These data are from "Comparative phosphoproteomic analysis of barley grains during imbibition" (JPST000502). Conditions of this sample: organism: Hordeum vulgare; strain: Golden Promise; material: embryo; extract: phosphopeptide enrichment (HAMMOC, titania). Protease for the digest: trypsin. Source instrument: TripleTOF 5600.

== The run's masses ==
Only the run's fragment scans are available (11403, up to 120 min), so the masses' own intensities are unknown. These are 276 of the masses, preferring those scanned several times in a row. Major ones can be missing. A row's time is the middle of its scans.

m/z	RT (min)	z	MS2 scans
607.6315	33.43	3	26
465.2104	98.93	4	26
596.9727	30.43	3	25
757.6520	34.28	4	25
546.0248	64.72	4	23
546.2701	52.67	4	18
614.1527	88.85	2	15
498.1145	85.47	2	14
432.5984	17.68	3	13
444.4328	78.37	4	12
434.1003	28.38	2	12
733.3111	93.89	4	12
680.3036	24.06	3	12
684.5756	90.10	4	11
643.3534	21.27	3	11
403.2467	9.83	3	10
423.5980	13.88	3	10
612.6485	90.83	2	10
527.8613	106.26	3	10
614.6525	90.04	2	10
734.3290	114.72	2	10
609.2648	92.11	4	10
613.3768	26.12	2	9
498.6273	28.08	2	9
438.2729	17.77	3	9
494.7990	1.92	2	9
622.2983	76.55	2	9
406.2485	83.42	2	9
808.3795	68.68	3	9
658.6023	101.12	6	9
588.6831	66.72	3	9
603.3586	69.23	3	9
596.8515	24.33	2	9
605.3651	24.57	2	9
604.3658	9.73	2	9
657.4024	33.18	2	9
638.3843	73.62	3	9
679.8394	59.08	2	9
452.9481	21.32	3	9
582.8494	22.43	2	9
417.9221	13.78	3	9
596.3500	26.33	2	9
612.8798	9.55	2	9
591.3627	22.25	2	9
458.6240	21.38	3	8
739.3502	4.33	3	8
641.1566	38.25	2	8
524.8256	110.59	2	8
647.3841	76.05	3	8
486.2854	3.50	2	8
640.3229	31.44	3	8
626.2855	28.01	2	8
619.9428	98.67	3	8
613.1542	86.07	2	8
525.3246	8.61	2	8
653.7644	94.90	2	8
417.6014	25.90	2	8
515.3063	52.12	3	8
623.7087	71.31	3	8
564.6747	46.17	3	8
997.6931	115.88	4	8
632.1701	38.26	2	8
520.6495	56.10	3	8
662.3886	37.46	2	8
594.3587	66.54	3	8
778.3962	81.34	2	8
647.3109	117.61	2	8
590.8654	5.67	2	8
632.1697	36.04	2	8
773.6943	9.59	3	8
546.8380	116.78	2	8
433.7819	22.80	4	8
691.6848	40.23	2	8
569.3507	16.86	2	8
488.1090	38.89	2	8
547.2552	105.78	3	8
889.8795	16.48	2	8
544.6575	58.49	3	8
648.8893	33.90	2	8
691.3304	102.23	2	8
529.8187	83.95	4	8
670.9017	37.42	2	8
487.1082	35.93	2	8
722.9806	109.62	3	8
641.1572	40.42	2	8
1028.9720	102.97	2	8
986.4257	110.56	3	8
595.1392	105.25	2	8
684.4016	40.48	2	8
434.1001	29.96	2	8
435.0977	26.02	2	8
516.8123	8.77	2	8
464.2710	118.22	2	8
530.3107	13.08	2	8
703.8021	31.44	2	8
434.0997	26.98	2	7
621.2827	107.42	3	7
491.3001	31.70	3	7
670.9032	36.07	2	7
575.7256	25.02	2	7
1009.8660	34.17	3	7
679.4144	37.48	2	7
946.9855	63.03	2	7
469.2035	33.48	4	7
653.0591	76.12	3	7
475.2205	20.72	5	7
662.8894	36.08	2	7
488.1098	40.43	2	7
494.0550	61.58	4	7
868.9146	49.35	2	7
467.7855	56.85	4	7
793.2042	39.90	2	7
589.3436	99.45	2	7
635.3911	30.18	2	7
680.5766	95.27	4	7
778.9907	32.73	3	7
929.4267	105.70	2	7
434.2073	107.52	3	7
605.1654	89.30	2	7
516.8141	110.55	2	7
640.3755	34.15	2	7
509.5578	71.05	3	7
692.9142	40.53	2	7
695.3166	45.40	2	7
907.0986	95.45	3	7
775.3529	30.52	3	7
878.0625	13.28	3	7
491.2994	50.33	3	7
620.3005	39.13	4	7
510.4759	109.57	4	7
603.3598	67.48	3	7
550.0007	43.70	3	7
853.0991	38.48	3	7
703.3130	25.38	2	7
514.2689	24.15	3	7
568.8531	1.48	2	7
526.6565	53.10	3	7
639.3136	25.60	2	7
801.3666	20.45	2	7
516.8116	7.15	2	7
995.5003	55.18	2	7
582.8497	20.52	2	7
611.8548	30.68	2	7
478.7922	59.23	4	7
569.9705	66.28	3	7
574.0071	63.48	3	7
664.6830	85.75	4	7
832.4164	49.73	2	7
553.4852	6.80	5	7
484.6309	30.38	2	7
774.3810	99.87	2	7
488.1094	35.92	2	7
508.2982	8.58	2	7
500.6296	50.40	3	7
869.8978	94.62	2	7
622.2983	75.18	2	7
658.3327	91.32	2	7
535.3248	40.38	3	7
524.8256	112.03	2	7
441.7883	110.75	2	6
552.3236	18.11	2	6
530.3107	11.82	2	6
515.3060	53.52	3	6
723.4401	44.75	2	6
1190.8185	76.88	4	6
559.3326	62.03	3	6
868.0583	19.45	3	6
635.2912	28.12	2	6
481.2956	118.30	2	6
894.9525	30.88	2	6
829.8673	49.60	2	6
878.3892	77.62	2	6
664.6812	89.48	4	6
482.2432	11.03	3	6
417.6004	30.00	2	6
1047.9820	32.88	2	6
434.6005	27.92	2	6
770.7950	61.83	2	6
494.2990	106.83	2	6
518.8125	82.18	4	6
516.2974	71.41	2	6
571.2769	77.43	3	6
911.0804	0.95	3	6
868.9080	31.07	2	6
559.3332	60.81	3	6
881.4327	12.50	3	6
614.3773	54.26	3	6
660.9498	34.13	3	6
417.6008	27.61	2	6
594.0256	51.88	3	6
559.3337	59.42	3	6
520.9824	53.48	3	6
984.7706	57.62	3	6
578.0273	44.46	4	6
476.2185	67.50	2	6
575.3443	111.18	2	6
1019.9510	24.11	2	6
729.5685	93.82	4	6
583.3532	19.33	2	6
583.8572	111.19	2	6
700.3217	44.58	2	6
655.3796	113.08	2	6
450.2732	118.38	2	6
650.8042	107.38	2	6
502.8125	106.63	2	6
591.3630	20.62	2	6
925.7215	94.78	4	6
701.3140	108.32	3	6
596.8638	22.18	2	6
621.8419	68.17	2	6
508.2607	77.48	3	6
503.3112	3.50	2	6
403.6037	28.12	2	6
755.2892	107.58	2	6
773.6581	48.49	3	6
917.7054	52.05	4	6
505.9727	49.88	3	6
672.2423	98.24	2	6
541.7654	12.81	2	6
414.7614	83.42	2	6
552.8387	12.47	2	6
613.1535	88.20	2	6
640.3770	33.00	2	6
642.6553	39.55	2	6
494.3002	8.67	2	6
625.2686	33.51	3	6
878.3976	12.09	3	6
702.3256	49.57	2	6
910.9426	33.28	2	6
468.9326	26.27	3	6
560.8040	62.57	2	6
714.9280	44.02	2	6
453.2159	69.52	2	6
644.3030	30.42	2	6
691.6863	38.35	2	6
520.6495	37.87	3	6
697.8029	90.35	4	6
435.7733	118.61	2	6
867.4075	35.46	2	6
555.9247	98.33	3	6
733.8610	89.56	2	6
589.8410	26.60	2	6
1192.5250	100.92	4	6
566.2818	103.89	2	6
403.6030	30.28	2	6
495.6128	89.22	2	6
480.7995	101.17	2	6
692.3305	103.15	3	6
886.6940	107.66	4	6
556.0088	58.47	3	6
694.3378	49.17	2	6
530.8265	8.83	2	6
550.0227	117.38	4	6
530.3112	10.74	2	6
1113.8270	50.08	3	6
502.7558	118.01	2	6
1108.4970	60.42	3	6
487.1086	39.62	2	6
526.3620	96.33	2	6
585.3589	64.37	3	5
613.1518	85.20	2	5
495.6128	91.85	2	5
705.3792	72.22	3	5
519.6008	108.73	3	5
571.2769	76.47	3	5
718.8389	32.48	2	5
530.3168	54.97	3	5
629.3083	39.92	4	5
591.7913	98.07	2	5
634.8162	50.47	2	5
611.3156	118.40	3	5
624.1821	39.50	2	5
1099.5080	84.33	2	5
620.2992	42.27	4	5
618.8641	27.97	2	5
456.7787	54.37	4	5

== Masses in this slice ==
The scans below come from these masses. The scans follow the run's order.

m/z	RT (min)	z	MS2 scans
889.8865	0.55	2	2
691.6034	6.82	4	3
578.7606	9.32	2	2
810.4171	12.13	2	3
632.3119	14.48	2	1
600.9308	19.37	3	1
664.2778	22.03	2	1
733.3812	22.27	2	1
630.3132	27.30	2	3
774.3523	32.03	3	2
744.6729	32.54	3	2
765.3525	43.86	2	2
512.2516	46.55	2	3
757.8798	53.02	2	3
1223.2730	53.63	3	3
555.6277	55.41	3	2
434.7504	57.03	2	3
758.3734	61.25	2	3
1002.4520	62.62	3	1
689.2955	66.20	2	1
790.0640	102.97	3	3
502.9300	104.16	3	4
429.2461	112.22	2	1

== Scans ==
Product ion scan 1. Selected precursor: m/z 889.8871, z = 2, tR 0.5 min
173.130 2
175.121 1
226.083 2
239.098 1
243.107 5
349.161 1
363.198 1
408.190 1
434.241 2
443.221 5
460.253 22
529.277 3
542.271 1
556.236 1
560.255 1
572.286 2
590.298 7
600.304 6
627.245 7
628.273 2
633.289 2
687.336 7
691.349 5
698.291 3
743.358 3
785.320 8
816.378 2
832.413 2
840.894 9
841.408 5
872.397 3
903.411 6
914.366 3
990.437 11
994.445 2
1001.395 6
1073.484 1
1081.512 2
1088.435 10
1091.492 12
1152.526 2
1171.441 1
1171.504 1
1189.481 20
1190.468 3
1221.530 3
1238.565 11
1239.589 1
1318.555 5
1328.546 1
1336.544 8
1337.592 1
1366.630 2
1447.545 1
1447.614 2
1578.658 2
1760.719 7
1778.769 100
Best candidate: SLNQFTSSESAS[Phospho]PSTR
Chance of being right: 0.99
Next best: -
Peaks accounted for: {"1778.769": "prec", "460.253": "y4", "1189.481": "y11", "1091.492": "y11-H3PO4", "1238.565": "y12-H3PO4", "990.437": "y10-H3PO4", "1088.435": "y10", "840.894": "prec-H3PO4++", "785.320": "y7", "1336.544": "y12", "627.245": "y5", "590.298": "b5", "687.336": "y7-H3PO4", "1001.395": "y9", "600.304": "y6-H3PO4", "903.411": "y9-H3PO4", "443.221": "b4", "691.349": "b6", "1318.555": "y12-H2O", "914.366": "y8", "1221.530": "b12-H3PO4", "698.291": "y6", "529.277": "y5-H3PO4", "1578.658": "y14", "816.378": "y8-H3PO4", "572.286": "b5-H2O", "994.445": "b9", "173.130": "a2", "1152.526": "b11", "1366.630": "y13-H3PO4", "175.121": "y1", "363.198": "y3", "1171.441": "y11-H2O"}

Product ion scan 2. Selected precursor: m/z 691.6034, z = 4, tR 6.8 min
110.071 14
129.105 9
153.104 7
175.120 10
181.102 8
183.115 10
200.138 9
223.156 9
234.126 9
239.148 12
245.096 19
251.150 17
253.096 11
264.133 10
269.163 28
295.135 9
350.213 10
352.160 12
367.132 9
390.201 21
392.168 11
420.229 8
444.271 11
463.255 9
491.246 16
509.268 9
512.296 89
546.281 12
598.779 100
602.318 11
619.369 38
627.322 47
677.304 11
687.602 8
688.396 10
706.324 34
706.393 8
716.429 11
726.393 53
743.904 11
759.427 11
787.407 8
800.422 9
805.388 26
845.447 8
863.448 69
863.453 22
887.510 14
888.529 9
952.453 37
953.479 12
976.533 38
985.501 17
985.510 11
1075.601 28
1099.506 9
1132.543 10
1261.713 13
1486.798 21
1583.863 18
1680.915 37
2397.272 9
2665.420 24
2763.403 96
Best candidate: no reliable match

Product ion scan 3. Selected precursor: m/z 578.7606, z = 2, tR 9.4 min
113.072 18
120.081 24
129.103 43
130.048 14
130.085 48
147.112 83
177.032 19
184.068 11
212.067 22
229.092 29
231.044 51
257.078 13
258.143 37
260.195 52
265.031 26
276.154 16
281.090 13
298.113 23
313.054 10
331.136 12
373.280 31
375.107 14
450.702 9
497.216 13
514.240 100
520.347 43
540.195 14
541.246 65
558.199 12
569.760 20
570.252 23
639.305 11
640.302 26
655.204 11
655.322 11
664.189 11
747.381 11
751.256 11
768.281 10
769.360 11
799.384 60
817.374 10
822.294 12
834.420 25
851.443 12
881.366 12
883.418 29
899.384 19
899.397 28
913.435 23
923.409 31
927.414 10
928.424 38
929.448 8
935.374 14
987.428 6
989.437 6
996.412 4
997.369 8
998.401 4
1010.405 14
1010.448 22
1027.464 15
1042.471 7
Best candidate: NNC[Glutathione]FLIK
Chance of being right: 0.90
Next best: -
Peaks accounted for: {"147.112": "y1", "260.195": "y2", "130.085": "y1-NH3", "129.103": "y1-H2O", "520.347": "y4", "928.424": "y5", "373.280": "y3", "229.092": "b2", "120.081": "immonium F", "212.067": "b2-NH3", "1010.405": "b6", "1042.471": "y6"}

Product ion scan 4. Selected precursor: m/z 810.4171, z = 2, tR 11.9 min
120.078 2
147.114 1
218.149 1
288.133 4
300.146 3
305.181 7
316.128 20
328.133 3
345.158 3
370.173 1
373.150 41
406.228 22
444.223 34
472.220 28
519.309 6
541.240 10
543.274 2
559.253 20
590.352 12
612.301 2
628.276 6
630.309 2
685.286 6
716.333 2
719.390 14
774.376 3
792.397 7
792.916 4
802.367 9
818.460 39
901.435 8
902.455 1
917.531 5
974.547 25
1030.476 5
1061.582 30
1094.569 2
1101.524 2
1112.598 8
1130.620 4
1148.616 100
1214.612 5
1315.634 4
Best candidate: [Gln->pyro-Glu]-QGFGVSSGVVEAITSAK
Chance of being right: 0.99
Next best: -
Peaks accounted for: {"1148.616": "y12", "373.150": "b4", "818.460": "y8", "444.223": "a5", "1061.582": "y11", "472.220": "b5", "974.547": "y10", "406.228": "y4", "316.128": "b3", "559.253": "b6", "719.390": "y7", "590.352": "y6", "541.240": "b6-H2O", "802.367": "b9", "901.435": "b10", "305.181": "y3", "628.276": "b7-H2O", "685.286": "b8-H2O", "519.309": "y5", "1214.612": "b13", "1030.476": "b11", "917.531": "y9", "288.133": "a3", "1315.634": "b14", "1130.620": "y12-H2O", "774.376": "a9", "345.158": "a4", "120.078": "immonium F", "1101.524": "b12", "218.149": "y2", "147.114": "y1"}

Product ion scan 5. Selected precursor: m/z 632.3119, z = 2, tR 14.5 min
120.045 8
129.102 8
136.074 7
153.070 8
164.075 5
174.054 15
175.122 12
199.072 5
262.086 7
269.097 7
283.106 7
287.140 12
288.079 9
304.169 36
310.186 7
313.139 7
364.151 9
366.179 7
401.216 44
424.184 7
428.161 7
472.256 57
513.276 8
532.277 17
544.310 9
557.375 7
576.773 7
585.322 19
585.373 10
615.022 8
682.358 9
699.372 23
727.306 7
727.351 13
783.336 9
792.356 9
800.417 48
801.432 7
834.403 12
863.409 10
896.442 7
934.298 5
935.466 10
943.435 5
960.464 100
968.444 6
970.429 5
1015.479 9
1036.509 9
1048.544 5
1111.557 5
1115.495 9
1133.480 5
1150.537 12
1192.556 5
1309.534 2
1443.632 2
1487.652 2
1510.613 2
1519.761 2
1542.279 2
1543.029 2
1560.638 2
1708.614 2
Best candidate: IW[Trp->Kynurenin]C[Carbamidomethyl]TNLAPER
Chance of being right: 0.90
Next best: -
Peaks accounted for: {"960.464": "b8", "472.256": "y4", "800.417": "y7", "401.216": "y3", "304.169": "b2", "699.372": "y6", "1150.537": "y9", "287.140": "y2-NH3", "175.122": "y1", "863.409": "b7", "682.358": "y6-NH3", "792.356": "b6", "262.086": "internal C[Carbamidomethyl]T", "943.435": "b8-NH3"}

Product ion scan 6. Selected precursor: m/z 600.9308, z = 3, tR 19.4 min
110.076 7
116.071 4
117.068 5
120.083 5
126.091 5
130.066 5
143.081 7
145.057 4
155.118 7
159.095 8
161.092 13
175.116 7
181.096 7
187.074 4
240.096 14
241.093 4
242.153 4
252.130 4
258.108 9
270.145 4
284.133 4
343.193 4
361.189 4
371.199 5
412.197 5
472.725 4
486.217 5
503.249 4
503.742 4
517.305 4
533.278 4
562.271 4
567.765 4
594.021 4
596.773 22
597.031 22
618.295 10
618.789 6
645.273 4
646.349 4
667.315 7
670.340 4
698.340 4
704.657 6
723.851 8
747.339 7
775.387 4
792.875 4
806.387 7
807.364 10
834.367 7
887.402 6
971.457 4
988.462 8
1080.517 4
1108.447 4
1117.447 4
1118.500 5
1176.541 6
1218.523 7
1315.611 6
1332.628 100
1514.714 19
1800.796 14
Best candidate: TS[Phospho]SLPTETEEERWR
Chance of being right: 0.45
Next best: T[Phospho]SSLPTETEEERWR 0.40; TSS[Phospho]LPTETEEERWR 0.15
The site of the modification is ambiguous.
Peaks accounted for under the best match: {"1332.628": "y10", "1514.714": "y12-H2O", "1800.796": "prec", "618.295": "y9++", "258.108": "b3-H3PO4", "988.462": "y7-NH3", "159.095": "immonium W", "175.116": "y1", "1218.523": "y9-NH3", "887.402": "y6-NH3", "1315.611": "y10-NH3", "371.199": "b4-H3PO4", "503.249": "y7++", "517.305": "y3", "567.765": "y8++", "646.349": "y4", "698.340": "b7-H3PO4", "343.193": "y2-H2O", "775.387": "y5"}

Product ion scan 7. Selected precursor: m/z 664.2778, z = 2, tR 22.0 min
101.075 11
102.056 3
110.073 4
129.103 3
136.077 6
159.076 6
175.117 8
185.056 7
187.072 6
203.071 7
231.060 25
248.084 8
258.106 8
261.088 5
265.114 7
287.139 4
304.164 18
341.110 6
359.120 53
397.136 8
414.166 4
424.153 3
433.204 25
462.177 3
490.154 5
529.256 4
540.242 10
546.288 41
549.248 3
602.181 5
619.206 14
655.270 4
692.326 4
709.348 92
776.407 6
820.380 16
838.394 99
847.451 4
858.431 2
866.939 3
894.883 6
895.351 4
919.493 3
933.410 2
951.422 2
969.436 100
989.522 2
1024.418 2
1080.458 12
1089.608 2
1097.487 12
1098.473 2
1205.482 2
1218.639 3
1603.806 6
Best candidate: DDQMEYLEER
Chance of being right: 0.99
Next best: -
Peaks accounted for: {"969.436": "y7", "838.394": "y6", "709.348": "y5", "359.120": "b3", "546.288": "y4", "231.060": "b2", "433.204": "y3", "304.164": "y2", "820.380": "y6-H2O", "619.206": "b5", "1080.458": "y8-NH3", "1097.487": "y8", "540.242": "y8-H2O++", "175.117": "y1", "136.077": "immonium Y", "341.110": "b3-H2O", "261.088": "internal ME", "602.181": "b5-NH3", "490.154": "b4", "692.326": "y5-NH3", "287.139": "y2-NH3", "529.256": "y4-NH3", "655.270": "prec-H2O++", "895.351": "b7", "102.056": "immonium E", "424.153": "internal MEY", "549.248": "y8++", "951.422": "y7-H2O"}

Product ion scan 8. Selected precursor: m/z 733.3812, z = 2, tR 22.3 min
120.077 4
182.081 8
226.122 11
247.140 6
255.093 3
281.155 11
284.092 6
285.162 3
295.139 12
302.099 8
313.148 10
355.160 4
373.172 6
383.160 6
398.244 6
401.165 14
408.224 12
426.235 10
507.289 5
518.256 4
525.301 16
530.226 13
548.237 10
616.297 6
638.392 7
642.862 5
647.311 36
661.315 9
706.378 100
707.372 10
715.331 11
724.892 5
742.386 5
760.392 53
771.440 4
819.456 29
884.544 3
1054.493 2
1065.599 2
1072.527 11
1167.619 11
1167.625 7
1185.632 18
Best candidate: EGDVFVIPAGSIVY
Chance of being right: 0.99
Next best: -
Peaks accounted for: {"706.378": "y7", "760.392": "b7", "647.311": "b6", "819.456": "y8", "1185.632": "b12", "525.301": "internal PAGSIV", "401.165": "b4", "530.226": "b5-H2O", "1167.619": "b12-H2O", "1072.527": "b11", "548.237": "b5", "426.235": "internal PAGSI", "182.081": "y1", "302.099": "b3", "383.160": "b4-H2O", "284.092": "b3-H2O", "373.172": "a4", "742.386": "b7-H2O", "1065.599": "y10"}

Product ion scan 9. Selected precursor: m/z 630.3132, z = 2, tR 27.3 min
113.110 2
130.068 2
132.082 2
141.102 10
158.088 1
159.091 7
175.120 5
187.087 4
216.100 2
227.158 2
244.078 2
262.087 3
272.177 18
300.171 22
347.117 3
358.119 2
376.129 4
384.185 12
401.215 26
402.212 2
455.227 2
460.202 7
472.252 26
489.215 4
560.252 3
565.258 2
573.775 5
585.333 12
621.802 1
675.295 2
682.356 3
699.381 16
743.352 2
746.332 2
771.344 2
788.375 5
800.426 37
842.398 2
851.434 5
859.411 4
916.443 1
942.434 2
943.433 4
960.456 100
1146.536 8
Relative to scan 5, this peptide measures about 4.00 Da lighter. Recurring here: that scan's y1, y3, y4, y6 and y7. Shifted by that mass: that scan's b2 to 300.171, b6 to 788.375, b7 to 859.411, y9 to 1146.536.
Best candidate: IWC[Carbamidomethyl]TNLAPER
Chance of being right: 0.99
Next best: -
Peaks accounted for: {"960.456": "y8", "800.426": "y7", "401.215": "y3", "472.252": "y4", "300.171": "b2", "272.177": "a2", "699.381": "y6", "384.185": "y3-NH3", "585.333": "y5", "1146.536": "y9", "460.202": "b3", "159.091": "immonium W", "573.775": "y9++", "175.120": "y1", "788.375": "b6", "376.129": "internal C[Carbamidomethyl]TN", "943.433": "y8-NH3", "859.411": "b7", "489.215": "internal C[Carbamidomethyl]TNL", "347.117": "internal WC[Carbamidomethyl]", "682.356": "y6-NH3", "262.087": "internal C[Carbamidomethyl]T", "565.258": "y9-NH3++", "216.100": "internal TN", "455.227": "y4-NH3", "771.344": "b6-NH3", "244.078": "internal C[Carbamidomethyl]T-H2O", "358.119": "internal C[Carbamidomethyl]TN-H2O", "675.295": "b5", "942.434": "y8-H2O", "842.398": "b7-NH3", "621.802": "prec-NH3++"}

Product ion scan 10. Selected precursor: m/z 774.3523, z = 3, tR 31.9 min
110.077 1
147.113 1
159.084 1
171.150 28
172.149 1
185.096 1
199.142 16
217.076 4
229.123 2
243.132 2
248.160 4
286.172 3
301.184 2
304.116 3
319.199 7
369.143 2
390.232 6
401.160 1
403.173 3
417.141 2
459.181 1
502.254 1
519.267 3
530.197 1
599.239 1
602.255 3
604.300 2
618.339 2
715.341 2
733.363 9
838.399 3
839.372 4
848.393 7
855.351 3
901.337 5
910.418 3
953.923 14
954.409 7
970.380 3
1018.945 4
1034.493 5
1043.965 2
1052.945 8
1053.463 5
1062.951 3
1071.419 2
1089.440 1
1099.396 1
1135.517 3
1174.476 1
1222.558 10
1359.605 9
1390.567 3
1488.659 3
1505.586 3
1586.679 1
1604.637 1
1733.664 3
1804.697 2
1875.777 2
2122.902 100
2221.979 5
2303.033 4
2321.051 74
Best candidate: VVSESTTEEHSTWDDVEAATK
Chance of being right: 0.99
Next best: -
Peaks accounted for: {"2122.902": "y19", "2321.051": "prec", "171.150": "a2", "199.142": "b2", "953.923": "y17++", "1222.558": "y11", "733.363": "y7", "1359.605": "y12", "1052.945": "y19-H2O++", "848.393": "y8", "319.199": "y3", "390.232": "y4", "1034.493": "y9", "2221.979": "y20", "1053.463": "y19-NH3++", "248.160": "y2", "1488.659": "y13", "286.172": "b3", "1135.517": "y10", "519.267": "y5", "910.418": "y16++", "618.339": "y6", "301.184": "y3-H2O", "417.141": "internal WDD", "502.254": "b5", "147.113": "y1"}

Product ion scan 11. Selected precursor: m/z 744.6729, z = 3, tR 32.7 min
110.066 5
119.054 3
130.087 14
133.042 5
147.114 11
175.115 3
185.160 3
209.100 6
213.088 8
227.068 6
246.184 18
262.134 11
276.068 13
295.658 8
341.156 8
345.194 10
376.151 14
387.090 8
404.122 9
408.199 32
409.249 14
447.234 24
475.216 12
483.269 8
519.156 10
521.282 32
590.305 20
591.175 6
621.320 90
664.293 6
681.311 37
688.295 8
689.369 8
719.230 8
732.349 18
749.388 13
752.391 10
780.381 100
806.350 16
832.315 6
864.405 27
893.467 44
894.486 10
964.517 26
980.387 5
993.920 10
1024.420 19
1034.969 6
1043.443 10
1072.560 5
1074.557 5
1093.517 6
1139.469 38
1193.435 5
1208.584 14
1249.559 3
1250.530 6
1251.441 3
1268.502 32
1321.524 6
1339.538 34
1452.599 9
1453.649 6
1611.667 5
Best candidate: HAAQIC[Carbamidomethyl]VLAEDC[Carbamidomethyl]DQPDYVK
Chance of being right: 0.75
Next best: HAAQLC[Carbamidomethyl]VLAEDC[Carbamidomethyl]DQPDYVK 0.25
These differ only by I and L, which have the same mass.
Peaks accounted for under the best match: {"780.381": "b7", "621.320": "y5", "893.467": "b8", "1139.469": "y9", "681.311": "b6", "1339.538": "y11", "408.199": "b4", "521.282": "b5", "1268.502": "y10", "864.405": "y7", "964.517": "b9", "447.234": "b8++", "732.349": "y6-NH3", "246.184": "y2", "806.350": "b14++", "130.087": "y1-NH3", "376.151": "internal PDY", "1208.584": "b11", "409.249": "y3", "749.388": "y6", "475.216": "internal PDYV", "147.114": "y1", "262.134": "b3-H2O", "752.391": "a7", "993.920": "b17++", "1043.443": "b18++", "404.122": "internal C[Carbamidomethyl]DQ", "213.088": "internal PD", "341.156": "b6++", "209.100": "b2", "664.293": "b6-NH3", "1321.524": "y11-H2O", "133.042": "immonium C(cam)", "1611.667": "b14"}

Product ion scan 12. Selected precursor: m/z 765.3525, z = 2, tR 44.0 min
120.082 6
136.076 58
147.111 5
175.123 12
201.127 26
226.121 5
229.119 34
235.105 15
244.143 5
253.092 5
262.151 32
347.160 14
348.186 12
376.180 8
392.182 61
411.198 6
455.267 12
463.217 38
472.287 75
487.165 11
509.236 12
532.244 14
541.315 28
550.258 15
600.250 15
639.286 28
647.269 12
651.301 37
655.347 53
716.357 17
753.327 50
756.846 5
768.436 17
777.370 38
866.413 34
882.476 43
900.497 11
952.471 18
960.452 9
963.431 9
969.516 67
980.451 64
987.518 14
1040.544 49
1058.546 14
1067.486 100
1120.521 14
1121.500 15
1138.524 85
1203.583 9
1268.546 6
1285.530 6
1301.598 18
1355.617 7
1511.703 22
Best candidate: DLYASNLNS[Phospho]PLSR
Chance of being right: 0.99
Next best: -
Peaks accounted for: {"1067.486": "y9", "1138.524": "y10", "472.287": "y4", "969.516": "y9-H3PO4", "980.451": "y8", "392.182": "b3", "136.076": "immonium Y", "655.347": "y6-H3PO4", "753.327": "y6", "1040.544": "y10-H3PO4", "882.476": "y8-H3PO4", "777.370": "b7", "463.217": "b4", "651.301": "y11++", "866.413": "y7", "229.119": "b2", "262.151": "y2", "639.286": "y5", "541.315": "y5-H3PO4", "201.127": "a2", "1301.598": "y11", "716.357": "prec-H3PO4++", "768.436": "y7-H3PO4", "1121.500": "y10-NH3", "235.105": "internal YA", "550.258": "b5", "532.244": "b5-H2O", "1120.521": "y10-H2O", "455.267": "y4-NH3", "647.269": "b6-NH3", "960.452": "b9-H3PO4", "963.431": "y8-NH3", "1268.546": "b11", "756.846": "prec-NH3++", "244.143": "y2-H2O"}

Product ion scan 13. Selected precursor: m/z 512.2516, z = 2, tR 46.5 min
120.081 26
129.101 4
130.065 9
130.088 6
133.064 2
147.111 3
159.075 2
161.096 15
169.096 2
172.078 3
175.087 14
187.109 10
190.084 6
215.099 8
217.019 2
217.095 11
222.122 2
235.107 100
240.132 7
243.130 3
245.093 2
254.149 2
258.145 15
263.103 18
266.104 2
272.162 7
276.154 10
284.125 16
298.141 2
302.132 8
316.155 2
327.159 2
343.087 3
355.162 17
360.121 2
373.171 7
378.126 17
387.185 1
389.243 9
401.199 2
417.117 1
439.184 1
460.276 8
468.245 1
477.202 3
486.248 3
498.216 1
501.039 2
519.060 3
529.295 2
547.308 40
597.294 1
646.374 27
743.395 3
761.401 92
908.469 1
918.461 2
Best candidate: DFDVSALEK
Chance of being right: 0.99
Next best: -
Peaks accounted for: {"235.107": "a2", "761.401": "y7", "547.308": "y5", "646.374": "y6", "120.081": "immonium F", "263.103": "b2", "378.126": "b3", "284.125": "internal DVS-H2O", "258.145": "y2-H2O", "276.154": "y2", "389.243": "y3", "460.276": "y4", "302.132": "internal DVS", "373.171": "internal DVSA", "130.088": "y1-NH3", "129.101": "y1-H2O", "743.395": "y7-H2O", "477.202": "b4", "147.111": "y1", "401.199": "internal SALE", "245.093": "b2-H2O", "529.295": "y5-H2O", "159.075": "internal SA", "360.121": "b3-H2O", "908.469": "y8"}

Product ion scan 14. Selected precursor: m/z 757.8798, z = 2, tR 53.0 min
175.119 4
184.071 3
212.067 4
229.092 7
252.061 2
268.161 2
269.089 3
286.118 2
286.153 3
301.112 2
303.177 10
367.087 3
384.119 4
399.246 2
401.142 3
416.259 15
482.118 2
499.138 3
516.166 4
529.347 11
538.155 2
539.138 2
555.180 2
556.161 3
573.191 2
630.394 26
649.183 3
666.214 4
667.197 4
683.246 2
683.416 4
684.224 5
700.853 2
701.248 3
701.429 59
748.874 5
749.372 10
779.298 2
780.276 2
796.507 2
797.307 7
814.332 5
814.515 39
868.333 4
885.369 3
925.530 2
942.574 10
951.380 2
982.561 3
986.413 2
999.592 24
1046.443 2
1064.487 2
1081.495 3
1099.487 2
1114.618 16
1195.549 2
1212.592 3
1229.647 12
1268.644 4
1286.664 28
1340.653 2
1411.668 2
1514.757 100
Best candidate: NNGDDGQIATLLQR
Chance of being right: 0.99
Next best: -
Peaks accounted for: {"1514.757": "prec", "701.429": "y6", "814.515": "y7", "1286.664": "y12", "630.394": "y5", "999.592": "y9", "1114.618": "y10", "416.259": "y3", "1229.647": "y11", "529.347": "y4", "303.177": "y2", "942.574": "y8", "749.372": "prec-NH3++", "797.307": "b8-NH3", "229.092": "b2", "684.224": "b7-NH3", "748.874": "prec-H2O++", "814.332": "b8", "683.416": "y6-H2O", "868.333": "b9-NH3", "175.119": "y1", "212.067": "b2-NH3", "1268.644": "y12-H2O", "516.166": "b5", "384.119": "b4-NH3", "269.089": "b3-NH3", "982.561": "y9-NH3", "885.369": "b9", "1081.495": "b11-H2O", "499.138": "b5-NH3", "556.161": "b6-NH3", "401.142": "b4", "701.248": "b7", "286.153": "y2-NH3", "1212.592": "b12", "399.246": "y7-NH3++", "986.413": "b10", "573.191": "b6", "286.118": "b3", "1099.487": "b11", "683.246": "b7-H2O", "555.180": "b6-H2O", "301.112": "internal DGQ", "796.507": "y7-H2O", "700.853": "y13++", "1340.653": "b13", "1195.549": "b12-NH3"}

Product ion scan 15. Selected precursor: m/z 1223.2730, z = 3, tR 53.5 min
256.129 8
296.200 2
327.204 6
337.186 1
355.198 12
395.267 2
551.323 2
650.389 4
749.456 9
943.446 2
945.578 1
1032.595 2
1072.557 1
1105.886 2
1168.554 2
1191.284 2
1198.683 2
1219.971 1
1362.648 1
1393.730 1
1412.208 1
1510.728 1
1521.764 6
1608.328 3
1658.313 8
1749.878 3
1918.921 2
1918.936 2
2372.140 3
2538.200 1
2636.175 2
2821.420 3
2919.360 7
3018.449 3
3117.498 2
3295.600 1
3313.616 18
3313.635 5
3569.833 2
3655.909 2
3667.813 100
Best candidate: SPAVPVVVPVSPS[Phospho]PEVQPAGGDGAPKPQPEEQQQGK
Chance of being right: 0.80
Next best: SPAVPVVVPVS[Phospho]PSPEVQPAGGDGAPKPQPEEQQQGK 0.10
The site of the modification is ambiguous.
Peaks accounted for under the best match: {"3667.813": "prec", "3313.616": "y32", "355.198": "b4", "749.456": "b8", "256.129": "b3", "2919.360": "y28", "327.204": "a4", "1521.764": "y14", "650.389": "b7", "1608.328": "y32-H3PO4++", "3018.449": "y29", "2821.420": "y28-H3PO4", "1749.878": "b17", "2372.140": "b25", "395.267": "internal VPVV", "1168.554": "y10", "2636.175": "y25", "1198.683": "b13-H3PO4", "3117.498": "y30", "943.446": "y8", "551.323": "b6", "1918.921": "y19", "1032.595": "b11", "337.186": "b4-H2O", "3295.600": "y32-H2O", "1393.730": "b14", "2538.200": "y25-H3PO4", "945.578": "b10", "1362.648": "y27-H3PO4++"}

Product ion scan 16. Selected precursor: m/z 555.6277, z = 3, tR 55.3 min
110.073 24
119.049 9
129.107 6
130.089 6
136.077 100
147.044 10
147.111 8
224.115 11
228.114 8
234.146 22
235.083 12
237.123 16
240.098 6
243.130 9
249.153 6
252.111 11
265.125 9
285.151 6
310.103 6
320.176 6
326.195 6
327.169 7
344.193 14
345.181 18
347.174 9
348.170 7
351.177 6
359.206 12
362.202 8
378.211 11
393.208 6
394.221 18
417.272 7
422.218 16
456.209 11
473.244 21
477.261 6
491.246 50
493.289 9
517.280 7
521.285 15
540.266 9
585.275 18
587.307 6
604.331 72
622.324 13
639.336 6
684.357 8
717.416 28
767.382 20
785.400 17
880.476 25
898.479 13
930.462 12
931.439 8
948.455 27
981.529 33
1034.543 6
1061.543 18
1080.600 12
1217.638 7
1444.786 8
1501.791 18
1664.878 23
Best candidate: YGLNHVTYLIEQSK
Chance of being right: 0.99
Next best: -
Peaks accounted for: {"136.077": "immonium Y", "604.331": "y5", "491.246": "y4", "981.529": "y8", "717.416": "y6", "948.455": "b8", "880.476": "y7", "110.073": "immonium H", "234.146": "y2", "473.244": "y4-H2O", "767.382": "b7-H2O", "345.181": "y3-NH3", "1501.791": "y13", "1061.543": "b9", "585.275": "b5", "785.400": "b7", "422.218": "internal GLNH", "237.123": "y4-H2O++", "344.193": "y3-H2O", "1080.600": "y9", "930.462": "b8-H2O", "359.206": "y6++", "252.111": "internal NH", "224.115": "internal NH-CO", "362.202": "y3", "931.439": "b8-NH3", "147.111": "y1", "684.357": "b6", "1444.786": "y12", "1217.638": "y10", "587.307": "y5-NH3", "393.208": "b7++", "351.177": "internal NHV"}

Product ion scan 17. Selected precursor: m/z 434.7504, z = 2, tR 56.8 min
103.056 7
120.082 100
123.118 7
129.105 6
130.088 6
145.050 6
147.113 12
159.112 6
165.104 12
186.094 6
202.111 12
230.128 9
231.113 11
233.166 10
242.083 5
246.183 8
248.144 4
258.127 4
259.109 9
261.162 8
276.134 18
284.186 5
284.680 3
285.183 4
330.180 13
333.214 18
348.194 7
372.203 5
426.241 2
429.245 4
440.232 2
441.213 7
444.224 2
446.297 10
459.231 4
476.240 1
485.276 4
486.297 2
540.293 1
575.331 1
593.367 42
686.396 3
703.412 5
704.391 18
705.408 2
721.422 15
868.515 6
Best candidate: FQFLSVK
Chance of being right: 0.90
Next best: -
Peaks accounted for: {"120.082": "immonium F", "593.367": "y5", "704.391": "y6-NH3", "333.214": "y3", "276.134": "b2", "721.422": "y6", "330.180": "internal FLS-H2O", "147.113": "y1", "446.297": "y4", "233.166": "internal FL-CO", "259.109": "b2-NH3", "261.162": "internal FL", "246.183": "y2", "348.194": "internal FLS", "130.088": "y1-NH3", "703.412": "y6-H2O", "248.144": "a2", "258.127": "b2-H2O", "426.241": "prec-NH3++"}

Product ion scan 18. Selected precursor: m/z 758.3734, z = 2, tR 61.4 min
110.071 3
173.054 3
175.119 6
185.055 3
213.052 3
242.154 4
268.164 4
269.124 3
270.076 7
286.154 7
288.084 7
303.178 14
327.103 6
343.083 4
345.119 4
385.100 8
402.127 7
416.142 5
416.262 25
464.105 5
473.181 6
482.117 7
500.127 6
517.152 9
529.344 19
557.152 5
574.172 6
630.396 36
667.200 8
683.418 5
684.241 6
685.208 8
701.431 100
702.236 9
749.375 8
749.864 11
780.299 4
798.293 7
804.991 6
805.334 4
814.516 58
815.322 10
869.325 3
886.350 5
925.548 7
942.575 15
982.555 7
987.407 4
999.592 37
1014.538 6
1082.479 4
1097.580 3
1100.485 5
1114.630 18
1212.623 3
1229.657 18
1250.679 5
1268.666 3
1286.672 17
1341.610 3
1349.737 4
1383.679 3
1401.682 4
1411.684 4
Compared with scan 14, this peptide measures about 0.99 Da heavier. Recurring here: that scan's y5, y6, y7, y8, y9, y10, y11 and y12. Shifted by that mass: that scan's b4 to 402.127, b5 to 517.152, b6 to 574.172, b7 to 702.236, b8 to 815.322.
Best candidate: NN[Deamidated]GDDGQIATLLQR
Chance of being right: 0.98
Next best: -
Peaks accounted for: {"701.431": "y6", "814.516": "y7", "999.592": "y9", "630.396": "y5", "416.262": "y3", "529.344": "y4", "1114.630": "y10", "1229.657": "y11", "1286.672": "y12", "942.575": "y8", "303.178": "y2", "749.864": "prec-NH3++", "815.322": "b8", "517.152": "b5", "702.236": "b7", "685.208": "b7-NH3", "749.375": "prec-H2O++", "385.100": "b4-NH3", "982.555": "y9-NH3", "270.076": "b3-NH3", "288.084": "internal N[Deamidated]GD", "286.154": "y2-NH3", "402.127": "b4", "925.548": "y8-NH3", "798.293": "b8-NH3", "574.172": "b6", "500.127": "b5-NH3", "175.119": "y1", "416.142": "internal DDGQ", "683.418": "y6-H2O", "1100.485": "b11", "886.350": "b9", "557.152": "b6-NH3", "1082.479": "b11-H2O", "1401.682": "y13", "987.407": "b10", "869.325": "b9-NH3", "1383.679": "y13-H2O", "1268.666": "y12-H2O", "173.054": "internal N[Deamidated]G", "213.052": "b2-NH3", "1212.623": "y11-NH3", "1097.580": "y10-NH3", "1341.610": "b13"}

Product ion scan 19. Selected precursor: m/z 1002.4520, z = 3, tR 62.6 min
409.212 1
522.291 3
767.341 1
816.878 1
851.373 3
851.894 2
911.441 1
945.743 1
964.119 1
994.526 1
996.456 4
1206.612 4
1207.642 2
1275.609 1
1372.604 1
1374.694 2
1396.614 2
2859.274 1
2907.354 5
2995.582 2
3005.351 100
Best candidate: GLTGTSKDEFESSGHVS[Phospho]PDNSSALLFDK
Chance of being right: 0.90
Next best: -
Peaks accounted for: {"3005.351": "prec", "1206.612": "y11", "996.456": "prec-H2O+++", "522.291": "y4", "851.373": "b17-H3PO4++", "1396.614": "b14", "1374.694": "y13-H3PO4", "767.341": "b15++", "994.526": "y9", "409.212": "y3", "816.878": "b16++", "945.743": "y26+++", "1275.609": "y12-H3PO4", "1372.604": "b26++", "2859.274": "b27"}

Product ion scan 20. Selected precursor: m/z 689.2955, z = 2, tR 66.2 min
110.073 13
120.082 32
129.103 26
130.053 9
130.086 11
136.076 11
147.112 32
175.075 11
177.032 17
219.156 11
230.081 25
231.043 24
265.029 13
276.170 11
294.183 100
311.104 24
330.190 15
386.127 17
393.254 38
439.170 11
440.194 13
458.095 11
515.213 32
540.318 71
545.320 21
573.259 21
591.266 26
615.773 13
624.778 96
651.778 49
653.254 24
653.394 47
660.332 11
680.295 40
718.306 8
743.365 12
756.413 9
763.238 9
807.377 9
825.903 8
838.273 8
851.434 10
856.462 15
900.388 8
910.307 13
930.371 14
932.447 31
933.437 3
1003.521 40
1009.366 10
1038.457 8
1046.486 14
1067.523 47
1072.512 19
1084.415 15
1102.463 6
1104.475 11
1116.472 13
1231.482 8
Best candidate: no peptide assigned

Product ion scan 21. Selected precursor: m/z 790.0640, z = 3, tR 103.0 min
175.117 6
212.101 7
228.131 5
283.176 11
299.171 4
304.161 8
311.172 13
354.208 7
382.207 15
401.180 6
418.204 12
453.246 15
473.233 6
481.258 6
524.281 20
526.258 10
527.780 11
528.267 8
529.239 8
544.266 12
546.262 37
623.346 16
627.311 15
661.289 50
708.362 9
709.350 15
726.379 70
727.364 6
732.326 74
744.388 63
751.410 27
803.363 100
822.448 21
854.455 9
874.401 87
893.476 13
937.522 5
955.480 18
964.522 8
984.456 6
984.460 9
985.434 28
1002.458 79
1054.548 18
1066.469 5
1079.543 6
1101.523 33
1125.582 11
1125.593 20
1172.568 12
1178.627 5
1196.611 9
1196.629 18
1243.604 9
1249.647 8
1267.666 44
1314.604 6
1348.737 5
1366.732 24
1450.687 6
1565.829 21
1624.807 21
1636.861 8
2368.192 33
Best candidate: ATGSNLTVPGGVAAAVQAAADQNER
Chance of being right: 0.99
Next best: -
Peaks accounted for: {"803.363": "y7", "874.401": "y8", "1002.458": "y9", "732.326": "y6", "726.379": "b8-H2O", "744.388": "b8", "661.289": "y5", "1267.666": "b15", "546.262": "y4", "1101.523": "y10", "2368.192": "prec", "985.434": "y9-NH3", "1366.732": "b16", "1624.807": "y17", "1565.829": "b18", "1125.593": "b13", "1196.629": "b14", "1054.548": "b12", "955.480": "b11", "453.246": "internal PGGVAA", "382.207": "internal PGGVA", "627.311": "b7-H2O", "311.172": "internal VPGG", "544.266": "b6", "1172.568": "y11", "418.204": "y3", "526.258": "b6-H2O", "1243.604": "y12", "1249.647": "b15-H2O", "529.239": "y4-NH3", "1636.861": "b19", "304.161": "y2", "212.101": "b3-H2O", "175.117": "y1", "727.364": "b8-NH3", "401.180": "y3-NH3", "984.456": "y9-H2O", "1178.627": "b14-H2O", "299.171": "internal AVQ"}

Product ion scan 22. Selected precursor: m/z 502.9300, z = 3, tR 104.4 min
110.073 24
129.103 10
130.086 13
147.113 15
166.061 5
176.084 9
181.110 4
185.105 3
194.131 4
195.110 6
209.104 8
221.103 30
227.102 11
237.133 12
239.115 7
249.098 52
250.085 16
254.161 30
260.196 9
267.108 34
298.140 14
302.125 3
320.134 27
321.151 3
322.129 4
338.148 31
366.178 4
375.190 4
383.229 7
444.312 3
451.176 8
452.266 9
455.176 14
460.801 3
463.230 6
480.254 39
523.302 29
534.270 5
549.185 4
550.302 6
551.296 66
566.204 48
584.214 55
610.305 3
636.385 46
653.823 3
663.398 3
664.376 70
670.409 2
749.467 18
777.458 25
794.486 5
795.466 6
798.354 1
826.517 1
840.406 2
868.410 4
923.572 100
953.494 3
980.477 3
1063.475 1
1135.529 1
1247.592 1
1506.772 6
Best candidate: EHAMDPRPEAIIK
Chance of being right: 0.99
Next best: -
Peaks accounted for: {"923.572": "y8", "664.376": "internal PRPEAI", "551.296": "internal PRPEA", "584.214": "b5", "249.098": "b2-H2O", "566.204": "b5-H2O", "480.254": "internal PRPE", "267.108": "b2", "338.148": "b3", "254.161": "internal PR", "320.134": "b3-H2O", "110.073": "immonium H", "147.113": "y1", "298.140": "internal PEA", "130.086": "y1-NH3", "227.102": "internal PE", "129.103": "y1-H2O", "260.196": "y2", "209.104": "internal HA", "451.176": "b4-H2O", "239.115": "a2", "1506.772": "prec", "181.110": "internal HA-CO", "444.312": "y4", "670.409": "y6", "1247.592": "b11", "826.517": "y7", "1063.475": "b9"}

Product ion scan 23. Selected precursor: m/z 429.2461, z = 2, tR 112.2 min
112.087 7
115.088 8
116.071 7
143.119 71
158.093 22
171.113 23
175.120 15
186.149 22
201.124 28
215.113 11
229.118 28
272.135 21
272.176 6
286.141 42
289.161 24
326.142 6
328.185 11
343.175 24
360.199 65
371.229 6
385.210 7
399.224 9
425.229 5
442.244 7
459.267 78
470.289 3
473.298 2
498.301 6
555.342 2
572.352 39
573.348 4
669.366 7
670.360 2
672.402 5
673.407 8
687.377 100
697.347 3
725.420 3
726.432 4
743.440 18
Best candidate: GIDLVAGGR
Chance of being right: 0.99
Next best: -
Peaks accounted for: {"687.377": "y7", "459.267": "y5", "143.119": "a2", "360.199": "y4", "286.141": "b3", "572.352": "y6", "229.118": "internal ID", "201.124": "internal ID-CO", "289.161": "y3", "343.175": "y4-NH3", "171.113": "b2", "158.093": "y1-NH3", "272.135": "y3-NH3", "175.120": "y1", "215.113": "y2-NH3", "328.185": "internal DLV", "399.224": "b4", "112.087": "immonium R-NH3", "669.366": "y7-H2O", "442.244": "y5-NH3", "371.229": "a4", "670.360": "y7-NH3"}

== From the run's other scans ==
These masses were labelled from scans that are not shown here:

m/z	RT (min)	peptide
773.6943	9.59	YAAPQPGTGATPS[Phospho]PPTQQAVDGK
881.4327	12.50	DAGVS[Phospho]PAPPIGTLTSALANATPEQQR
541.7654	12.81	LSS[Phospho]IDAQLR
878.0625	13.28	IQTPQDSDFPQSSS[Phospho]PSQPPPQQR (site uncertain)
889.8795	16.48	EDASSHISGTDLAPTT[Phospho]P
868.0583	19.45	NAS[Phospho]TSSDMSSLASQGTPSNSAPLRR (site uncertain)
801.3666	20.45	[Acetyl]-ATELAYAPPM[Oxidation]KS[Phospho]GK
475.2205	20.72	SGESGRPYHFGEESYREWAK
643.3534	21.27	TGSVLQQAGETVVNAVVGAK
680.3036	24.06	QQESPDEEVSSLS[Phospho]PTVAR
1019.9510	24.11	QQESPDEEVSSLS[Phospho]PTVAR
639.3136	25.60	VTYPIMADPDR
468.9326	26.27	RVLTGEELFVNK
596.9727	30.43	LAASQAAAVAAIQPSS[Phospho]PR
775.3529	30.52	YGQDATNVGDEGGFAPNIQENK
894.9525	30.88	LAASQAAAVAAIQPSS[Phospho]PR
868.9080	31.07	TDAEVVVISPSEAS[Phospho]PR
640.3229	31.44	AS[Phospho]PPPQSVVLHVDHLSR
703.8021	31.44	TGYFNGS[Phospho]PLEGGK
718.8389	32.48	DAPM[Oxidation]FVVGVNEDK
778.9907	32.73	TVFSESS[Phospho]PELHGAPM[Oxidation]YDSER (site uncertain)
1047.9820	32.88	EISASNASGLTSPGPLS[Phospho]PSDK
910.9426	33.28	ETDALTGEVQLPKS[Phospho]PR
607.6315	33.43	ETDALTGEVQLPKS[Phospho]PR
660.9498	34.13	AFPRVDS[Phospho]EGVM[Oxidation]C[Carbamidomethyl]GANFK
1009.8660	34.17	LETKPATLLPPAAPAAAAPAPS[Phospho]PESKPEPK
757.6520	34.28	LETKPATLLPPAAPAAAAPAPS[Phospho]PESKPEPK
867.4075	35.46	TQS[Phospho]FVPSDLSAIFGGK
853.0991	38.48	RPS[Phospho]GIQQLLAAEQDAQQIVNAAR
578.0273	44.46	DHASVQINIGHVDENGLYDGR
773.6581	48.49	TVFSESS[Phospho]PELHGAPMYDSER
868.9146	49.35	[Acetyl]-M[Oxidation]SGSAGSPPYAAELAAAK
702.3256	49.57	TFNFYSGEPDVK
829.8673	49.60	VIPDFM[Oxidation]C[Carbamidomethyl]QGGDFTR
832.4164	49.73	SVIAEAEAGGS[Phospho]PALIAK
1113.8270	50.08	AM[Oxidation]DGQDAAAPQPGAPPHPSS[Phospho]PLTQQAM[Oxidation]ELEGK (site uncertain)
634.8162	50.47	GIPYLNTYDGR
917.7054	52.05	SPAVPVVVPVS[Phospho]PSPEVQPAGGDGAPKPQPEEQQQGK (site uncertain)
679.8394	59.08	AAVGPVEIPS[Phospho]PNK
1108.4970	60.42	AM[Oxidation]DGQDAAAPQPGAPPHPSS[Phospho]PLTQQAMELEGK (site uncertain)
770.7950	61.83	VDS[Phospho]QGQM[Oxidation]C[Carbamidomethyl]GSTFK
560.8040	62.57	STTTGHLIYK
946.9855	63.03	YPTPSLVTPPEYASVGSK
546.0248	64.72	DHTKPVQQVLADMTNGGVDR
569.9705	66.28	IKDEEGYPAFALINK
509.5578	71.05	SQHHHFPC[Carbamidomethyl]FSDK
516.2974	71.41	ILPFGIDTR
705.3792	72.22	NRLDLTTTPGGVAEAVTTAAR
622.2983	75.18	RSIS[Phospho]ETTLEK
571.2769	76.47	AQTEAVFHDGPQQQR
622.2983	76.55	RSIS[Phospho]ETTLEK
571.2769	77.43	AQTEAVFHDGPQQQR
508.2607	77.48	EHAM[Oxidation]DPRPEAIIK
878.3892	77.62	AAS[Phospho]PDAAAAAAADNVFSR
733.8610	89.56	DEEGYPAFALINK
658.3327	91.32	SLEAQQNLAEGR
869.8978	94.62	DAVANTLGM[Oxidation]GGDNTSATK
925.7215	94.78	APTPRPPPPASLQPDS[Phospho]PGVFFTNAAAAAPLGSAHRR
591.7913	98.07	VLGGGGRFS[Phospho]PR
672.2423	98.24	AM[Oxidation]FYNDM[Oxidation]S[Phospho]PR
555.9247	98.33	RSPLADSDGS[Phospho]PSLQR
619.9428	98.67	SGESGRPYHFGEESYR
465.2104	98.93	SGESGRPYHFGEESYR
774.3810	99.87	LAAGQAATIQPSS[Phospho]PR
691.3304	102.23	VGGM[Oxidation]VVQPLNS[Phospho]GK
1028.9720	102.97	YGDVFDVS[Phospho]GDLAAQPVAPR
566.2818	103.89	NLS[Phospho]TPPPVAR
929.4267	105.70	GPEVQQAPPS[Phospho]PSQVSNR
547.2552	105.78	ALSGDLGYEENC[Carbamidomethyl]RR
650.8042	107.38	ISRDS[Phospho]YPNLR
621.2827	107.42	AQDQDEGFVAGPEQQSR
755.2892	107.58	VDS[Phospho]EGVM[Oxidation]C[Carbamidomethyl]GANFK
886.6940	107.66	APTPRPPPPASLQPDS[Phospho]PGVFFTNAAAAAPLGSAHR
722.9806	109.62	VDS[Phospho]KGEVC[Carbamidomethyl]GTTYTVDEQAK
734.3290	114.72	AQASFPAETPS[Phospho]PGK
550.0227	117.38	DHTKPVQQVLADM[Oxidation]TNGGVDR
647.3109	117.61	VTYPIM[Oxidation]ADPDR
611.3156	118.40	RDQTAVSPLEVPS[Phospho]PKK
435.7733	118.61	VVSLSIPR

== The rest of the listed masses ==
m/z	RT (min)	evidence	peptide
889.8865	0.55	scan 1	SLNQFTSSESAS[Phospho]PSTR
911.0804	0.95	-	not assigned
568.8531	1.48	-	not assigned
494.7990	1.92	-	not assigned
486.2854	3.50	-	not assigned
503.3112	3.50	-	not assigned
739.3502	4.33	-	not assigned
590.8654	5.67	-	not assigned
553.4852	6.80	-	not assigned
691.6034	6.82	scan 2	not assigned
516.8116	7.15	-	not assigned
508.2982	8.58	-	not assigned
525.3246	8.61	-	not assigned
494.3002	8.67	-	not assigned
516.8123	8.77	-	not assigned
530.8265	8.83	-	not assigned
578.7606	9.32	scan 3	NNC[Glutathione]FLIK
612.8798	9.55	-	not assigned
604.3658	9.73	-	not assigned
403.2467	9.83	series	probably a PEG-type polymer or detergent, one of a series 44.026 Da apart in neutral mass
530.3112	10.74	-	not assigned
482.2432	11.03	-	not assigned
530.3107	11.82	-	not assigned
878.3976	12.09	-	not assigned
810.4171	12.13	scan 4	[Gln->pyro-Glu]-QGFGVSSGVVEAITSAK
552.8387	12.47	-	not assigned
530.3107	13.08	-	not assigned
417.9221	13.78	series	probably a PEG-type polymer or detergent, one of a series 44.026 Da apart in neutral mass
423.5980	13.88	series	probably a PEG-type polymer or detergent, one of a series 44.026 Da apart in neutral mass
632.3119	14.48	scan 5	IW[Trp->Kynurenin]C[Carbamidomethyl]TNLAPER
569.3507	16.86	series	probably a PEG-type polymer or detergent, one of a series 44.026 Da apart in neutral mass
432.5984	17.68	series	probably a PEG-type polymer or detergent, one of a series 44.026 Da apart in neutral mass
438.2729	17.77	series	probably a PEG-type polymer or detergent, one of a series 44.026 Da apart in neutral mass
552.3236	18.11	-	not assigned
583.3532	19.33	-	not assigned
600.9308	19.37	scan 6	TS[Phospho]SLPTETEEERWR (site uncertain)
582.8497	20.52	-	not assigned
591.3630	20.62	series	probably a PEG-type polymer or detergent, one of a series 44.026 Da apart in neutral mass
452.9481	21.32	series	probably a PEG-type polymer or detergent, one of a series 44.026 Da apart in neutral mass
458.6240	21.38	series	probably a PEG-type polymer or detergent, one of a series 44.026 Da apart in neutral mass
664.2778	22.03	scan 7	DDQMEYLEER
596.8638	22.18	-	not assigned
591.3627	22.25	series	probably a PEG-type polymer or detergent, one of a series 44.026 Da apart in neutral mass
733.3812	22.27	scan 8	EGDVFVIPAGSIVY
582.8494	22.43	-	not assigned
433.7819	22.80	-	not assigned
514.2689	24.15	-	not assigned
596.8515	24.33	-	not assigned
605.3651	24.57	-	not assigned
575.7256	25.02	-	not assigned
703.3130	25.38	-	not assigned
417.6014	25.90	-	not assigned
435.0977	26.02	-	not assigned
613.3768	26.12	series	probably a PEG-type polymer or detergent, one of a series 44.026 Da apart in neutral mass
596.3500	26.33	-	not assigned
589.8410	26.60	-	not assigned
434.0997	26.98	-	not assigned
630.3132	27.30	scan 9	IWC[Carbamidomethyl]TNLAPER
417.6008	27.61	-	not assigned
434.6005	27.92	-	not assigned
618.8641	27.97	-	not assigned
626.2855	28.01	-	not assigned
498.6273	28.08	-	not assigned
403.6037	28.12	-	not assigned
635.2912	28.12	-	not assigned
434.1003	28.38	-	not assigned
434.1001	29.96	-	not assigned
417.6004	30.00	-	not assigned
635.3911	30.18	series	probably a PEG-type polymer or detergent, one of a series 44.026 Da apart in neutral mass
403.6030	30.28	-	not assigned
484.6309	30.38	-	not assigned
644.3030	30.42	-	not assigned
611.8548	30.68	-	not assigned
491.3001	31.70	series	probably a PEG-type polymer or detergent, one of a series 44.026 Da apart in neutral mass
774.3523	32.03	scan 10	VVSESTTEEHSTWDDVEAATK
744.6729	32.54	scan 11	HAAQIC[Carbamidomethyl]VLAEDC[Carbamidomethyl]DQPDYVK (I or L uncertain)
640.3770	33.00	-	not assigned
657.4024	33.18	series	probably a PEG-type polymer or detergent, one of a series 44.026 Da apart in neutral mass
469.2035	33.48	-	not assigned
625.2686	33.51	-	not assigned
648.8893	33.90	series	probably a PEG-type polymer or detergent, one of a series 44.026 Da apart in neutral mass
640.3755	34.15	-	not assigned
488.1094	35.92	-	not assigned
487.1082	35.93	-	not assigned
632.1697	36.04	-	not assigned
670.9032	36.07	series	probably a PEG-type polymer or detergent, one of a series 44.026 Da apart in neutral mass
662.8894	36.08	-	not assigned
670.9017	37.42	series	probably a PEG-type polymer or detergent, one of a series 44.026 Da apart in neutral mass
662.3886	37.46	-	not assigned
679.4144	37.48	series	probably a PEG-type polymer or detergent, one of a series 44.026 Da apart in neutral mass
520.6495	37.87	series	probably a PEG-type polymer or detergent, one of a series 44.026 Da apart in neutral mass
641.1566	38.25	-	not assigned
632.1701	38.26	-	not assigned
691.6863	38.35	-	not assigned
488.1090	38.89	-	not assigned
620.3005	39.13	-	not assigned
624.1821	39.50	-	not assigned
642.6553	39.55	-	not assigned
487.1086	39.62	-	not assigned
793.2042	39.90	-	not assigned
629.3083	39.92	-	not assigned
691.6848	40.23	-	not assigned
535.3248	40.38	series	probably a PEG-type polymer or detergent, one of a series 44.026 Da apart in neutral mass
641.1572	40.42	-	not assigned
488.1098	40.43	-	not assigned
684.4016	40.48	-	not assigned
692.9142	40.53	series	probably a PEG-type polymer or detergent, one of a series 44.026 Da apart in neutral mass
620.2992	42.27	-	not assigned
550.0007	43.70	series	probably a PEG-type polymer or detergent, one of a series 44.026 Da apart in neutral mass
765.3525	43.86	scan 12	DLYASNLNS[Phospho]PLSR
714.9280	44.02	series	probably a PEG-type polymer or detergent, one of a series 44.026 Da apart in neutral mass
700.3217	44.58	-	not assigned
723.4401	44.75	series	probably a PEG-type polymer or detergent, one of a series 44.026 Da apart in neutral mass
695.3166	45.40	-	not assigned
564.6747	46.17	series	probably a PEG-type polymer or detergent, one of a series 44.026 Da apart in neutral mass
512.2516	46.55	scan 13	DFDVSALEK
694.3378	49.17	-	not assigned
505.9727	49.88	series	probably a PEG-type polymer or detergent, one of a series 44.026 Da apart in neutral mass
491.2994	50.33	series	probably a PEG-type polymer or detergent, one of a series 44.026 Da apart in neutral mass
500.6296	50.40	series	probably a PEG-type polymer or detergent, one of a series 44.026 Da apart in neutral mass
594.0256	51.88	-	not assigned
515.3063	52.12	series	probably a PEG-type polymer or detergent, one of a series 44.026 Da apart in neutral mass
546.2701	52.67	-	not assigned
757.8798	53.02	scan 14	NNGDDGQIATLLQR
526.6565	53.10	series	probably a PEG-type polymer or detergent, one of a series 44.026 Da apart in neutral mass
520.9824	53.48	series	probably a PEG-type polymer or detergent, one of a series 44.026 Da apart in neutral mass
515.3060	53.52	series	probably a PEG-type polymer or detergent, one of a series 44.026 Da apart in neutral mass
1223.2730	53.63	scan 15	SPAVPVVVPVSPS[Phospho]PEVQPAGGDGAPKPQPEEQQQGK (site uncertain)
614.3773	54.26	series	probably a PEG-type polymer or detergent, one of a series 44.026 Da apart in neutral mass
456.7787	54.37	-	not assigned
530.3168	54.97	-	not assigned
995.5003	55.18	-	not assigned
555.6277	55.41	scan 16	YGLNHVTYLIEQSK
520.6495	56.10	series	probably a PEG-type polymer or detergent, one of a series 44.026 Da apart in neutral mass
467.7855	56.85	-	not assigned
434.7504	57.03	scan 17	FQFLSVK
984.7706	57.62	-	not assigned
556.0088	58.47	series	probably a PEG-type polymer or detergent, one of a series 44.026 Da apart in neutral mass
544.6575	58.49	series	probably a PEG-type polymer or detergent, one of a series 44.026 Da apart in neutral mass
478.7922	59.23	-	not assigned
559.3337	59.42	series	probably a PEG-type polymer or detergent, one of a series 44.026 Da apart in neutral mass
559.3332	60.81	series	probably a PEG-type polymer or detergent, one of a series 44.026 Da apart in neutral mass
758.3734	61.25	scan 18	NN[Deamidated]GDDGQIATLLQR
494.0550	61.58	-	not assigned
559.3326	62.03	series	probably a PEG-type polymer or detergent, one of a series 44.026 Da apart in neutral mass
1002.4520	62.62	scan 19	GLTGTSKDEFESSGHVS[Phospho]PDNSSALLFDK
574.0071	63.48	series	probably a PEG-type polymer or detergent, one of a series 44.026 Da apart in neutral mass
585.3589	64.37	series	probably a PEG-type polymer or detergent, one of a series 44.026 Da apart in neutral mass
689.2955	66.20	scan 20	not assigned
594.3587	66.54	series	probably a PEG-type polymer or detergent, one of a series 44.026 Da apart in neutral mass
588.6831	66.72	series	probably a PEG-type polymer or detergent, one of a series 44.026 Da apart in neutral mass
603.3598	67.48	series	probably a PEG-type polymer or detergent, one of a series 44.026 Da apart in neutral mass
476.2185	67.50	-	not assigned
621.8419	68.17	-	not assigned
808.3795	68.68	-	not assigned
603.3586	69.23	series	probably a PEG-type polymer or detergent, one of a series 44.026 Da apart in neutral mass
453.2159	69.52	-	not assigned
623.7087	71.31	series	probably a PEG-type polymer or detergent, one of a series 44.026 Da apart in neutral mass
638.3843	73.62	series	probably a PEG-type polymer or detergent, one of a series 44.026 Da apart in neutral mass
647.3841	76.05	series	probably a PEG-type polymer or detergent, one of a series 44.026 Da apart in neutral mass
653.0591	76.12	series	probably a PEG-type polymer or detergent, one of a series 44.026 Da apart in neutral mass
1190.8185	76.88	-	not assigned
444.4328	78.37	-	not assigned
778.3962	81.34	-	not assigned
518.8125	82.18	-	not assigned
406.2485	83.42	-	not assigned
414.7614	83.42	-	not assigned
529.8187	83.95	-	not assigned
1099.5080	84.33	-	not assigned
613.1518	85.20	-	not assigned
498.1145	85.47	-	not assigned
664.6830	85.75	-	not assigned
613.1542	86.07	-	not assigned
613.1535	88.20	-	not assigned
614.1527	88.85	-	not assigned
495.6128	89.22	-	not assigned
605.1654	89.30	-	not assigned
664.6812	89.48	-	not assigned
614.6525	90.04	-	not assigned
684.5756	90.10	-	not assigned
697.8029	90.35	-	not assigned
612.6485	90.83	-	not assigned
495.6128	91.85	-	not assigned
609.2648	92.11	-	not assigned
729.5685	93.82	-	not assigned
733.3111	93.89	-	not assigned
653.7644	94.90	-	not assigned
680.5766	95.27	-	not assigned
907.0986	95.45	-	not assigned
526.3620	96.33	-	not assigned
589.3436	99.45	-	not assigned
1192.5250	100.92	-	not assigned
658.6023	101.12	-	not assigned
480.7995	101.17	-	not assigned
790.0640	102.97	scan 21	ATGSNLTVPGGVAAAVQAAADQNER
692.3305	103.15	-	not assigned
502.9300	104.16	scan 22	EHAMDPRPEAIIK
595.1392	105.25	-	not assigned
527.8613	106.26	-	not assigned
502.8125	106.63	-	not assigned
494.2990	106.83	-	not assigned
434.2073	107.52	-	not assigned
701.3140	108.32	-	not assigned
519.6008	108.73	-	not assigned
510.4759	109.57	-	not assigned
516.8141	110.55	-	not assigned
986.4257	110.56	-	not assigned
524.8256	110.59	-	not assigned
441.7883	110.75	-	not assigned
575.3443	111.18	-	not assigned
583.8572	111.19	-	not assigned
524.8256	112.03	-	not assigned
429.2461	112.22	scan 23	GIDLVAGGR
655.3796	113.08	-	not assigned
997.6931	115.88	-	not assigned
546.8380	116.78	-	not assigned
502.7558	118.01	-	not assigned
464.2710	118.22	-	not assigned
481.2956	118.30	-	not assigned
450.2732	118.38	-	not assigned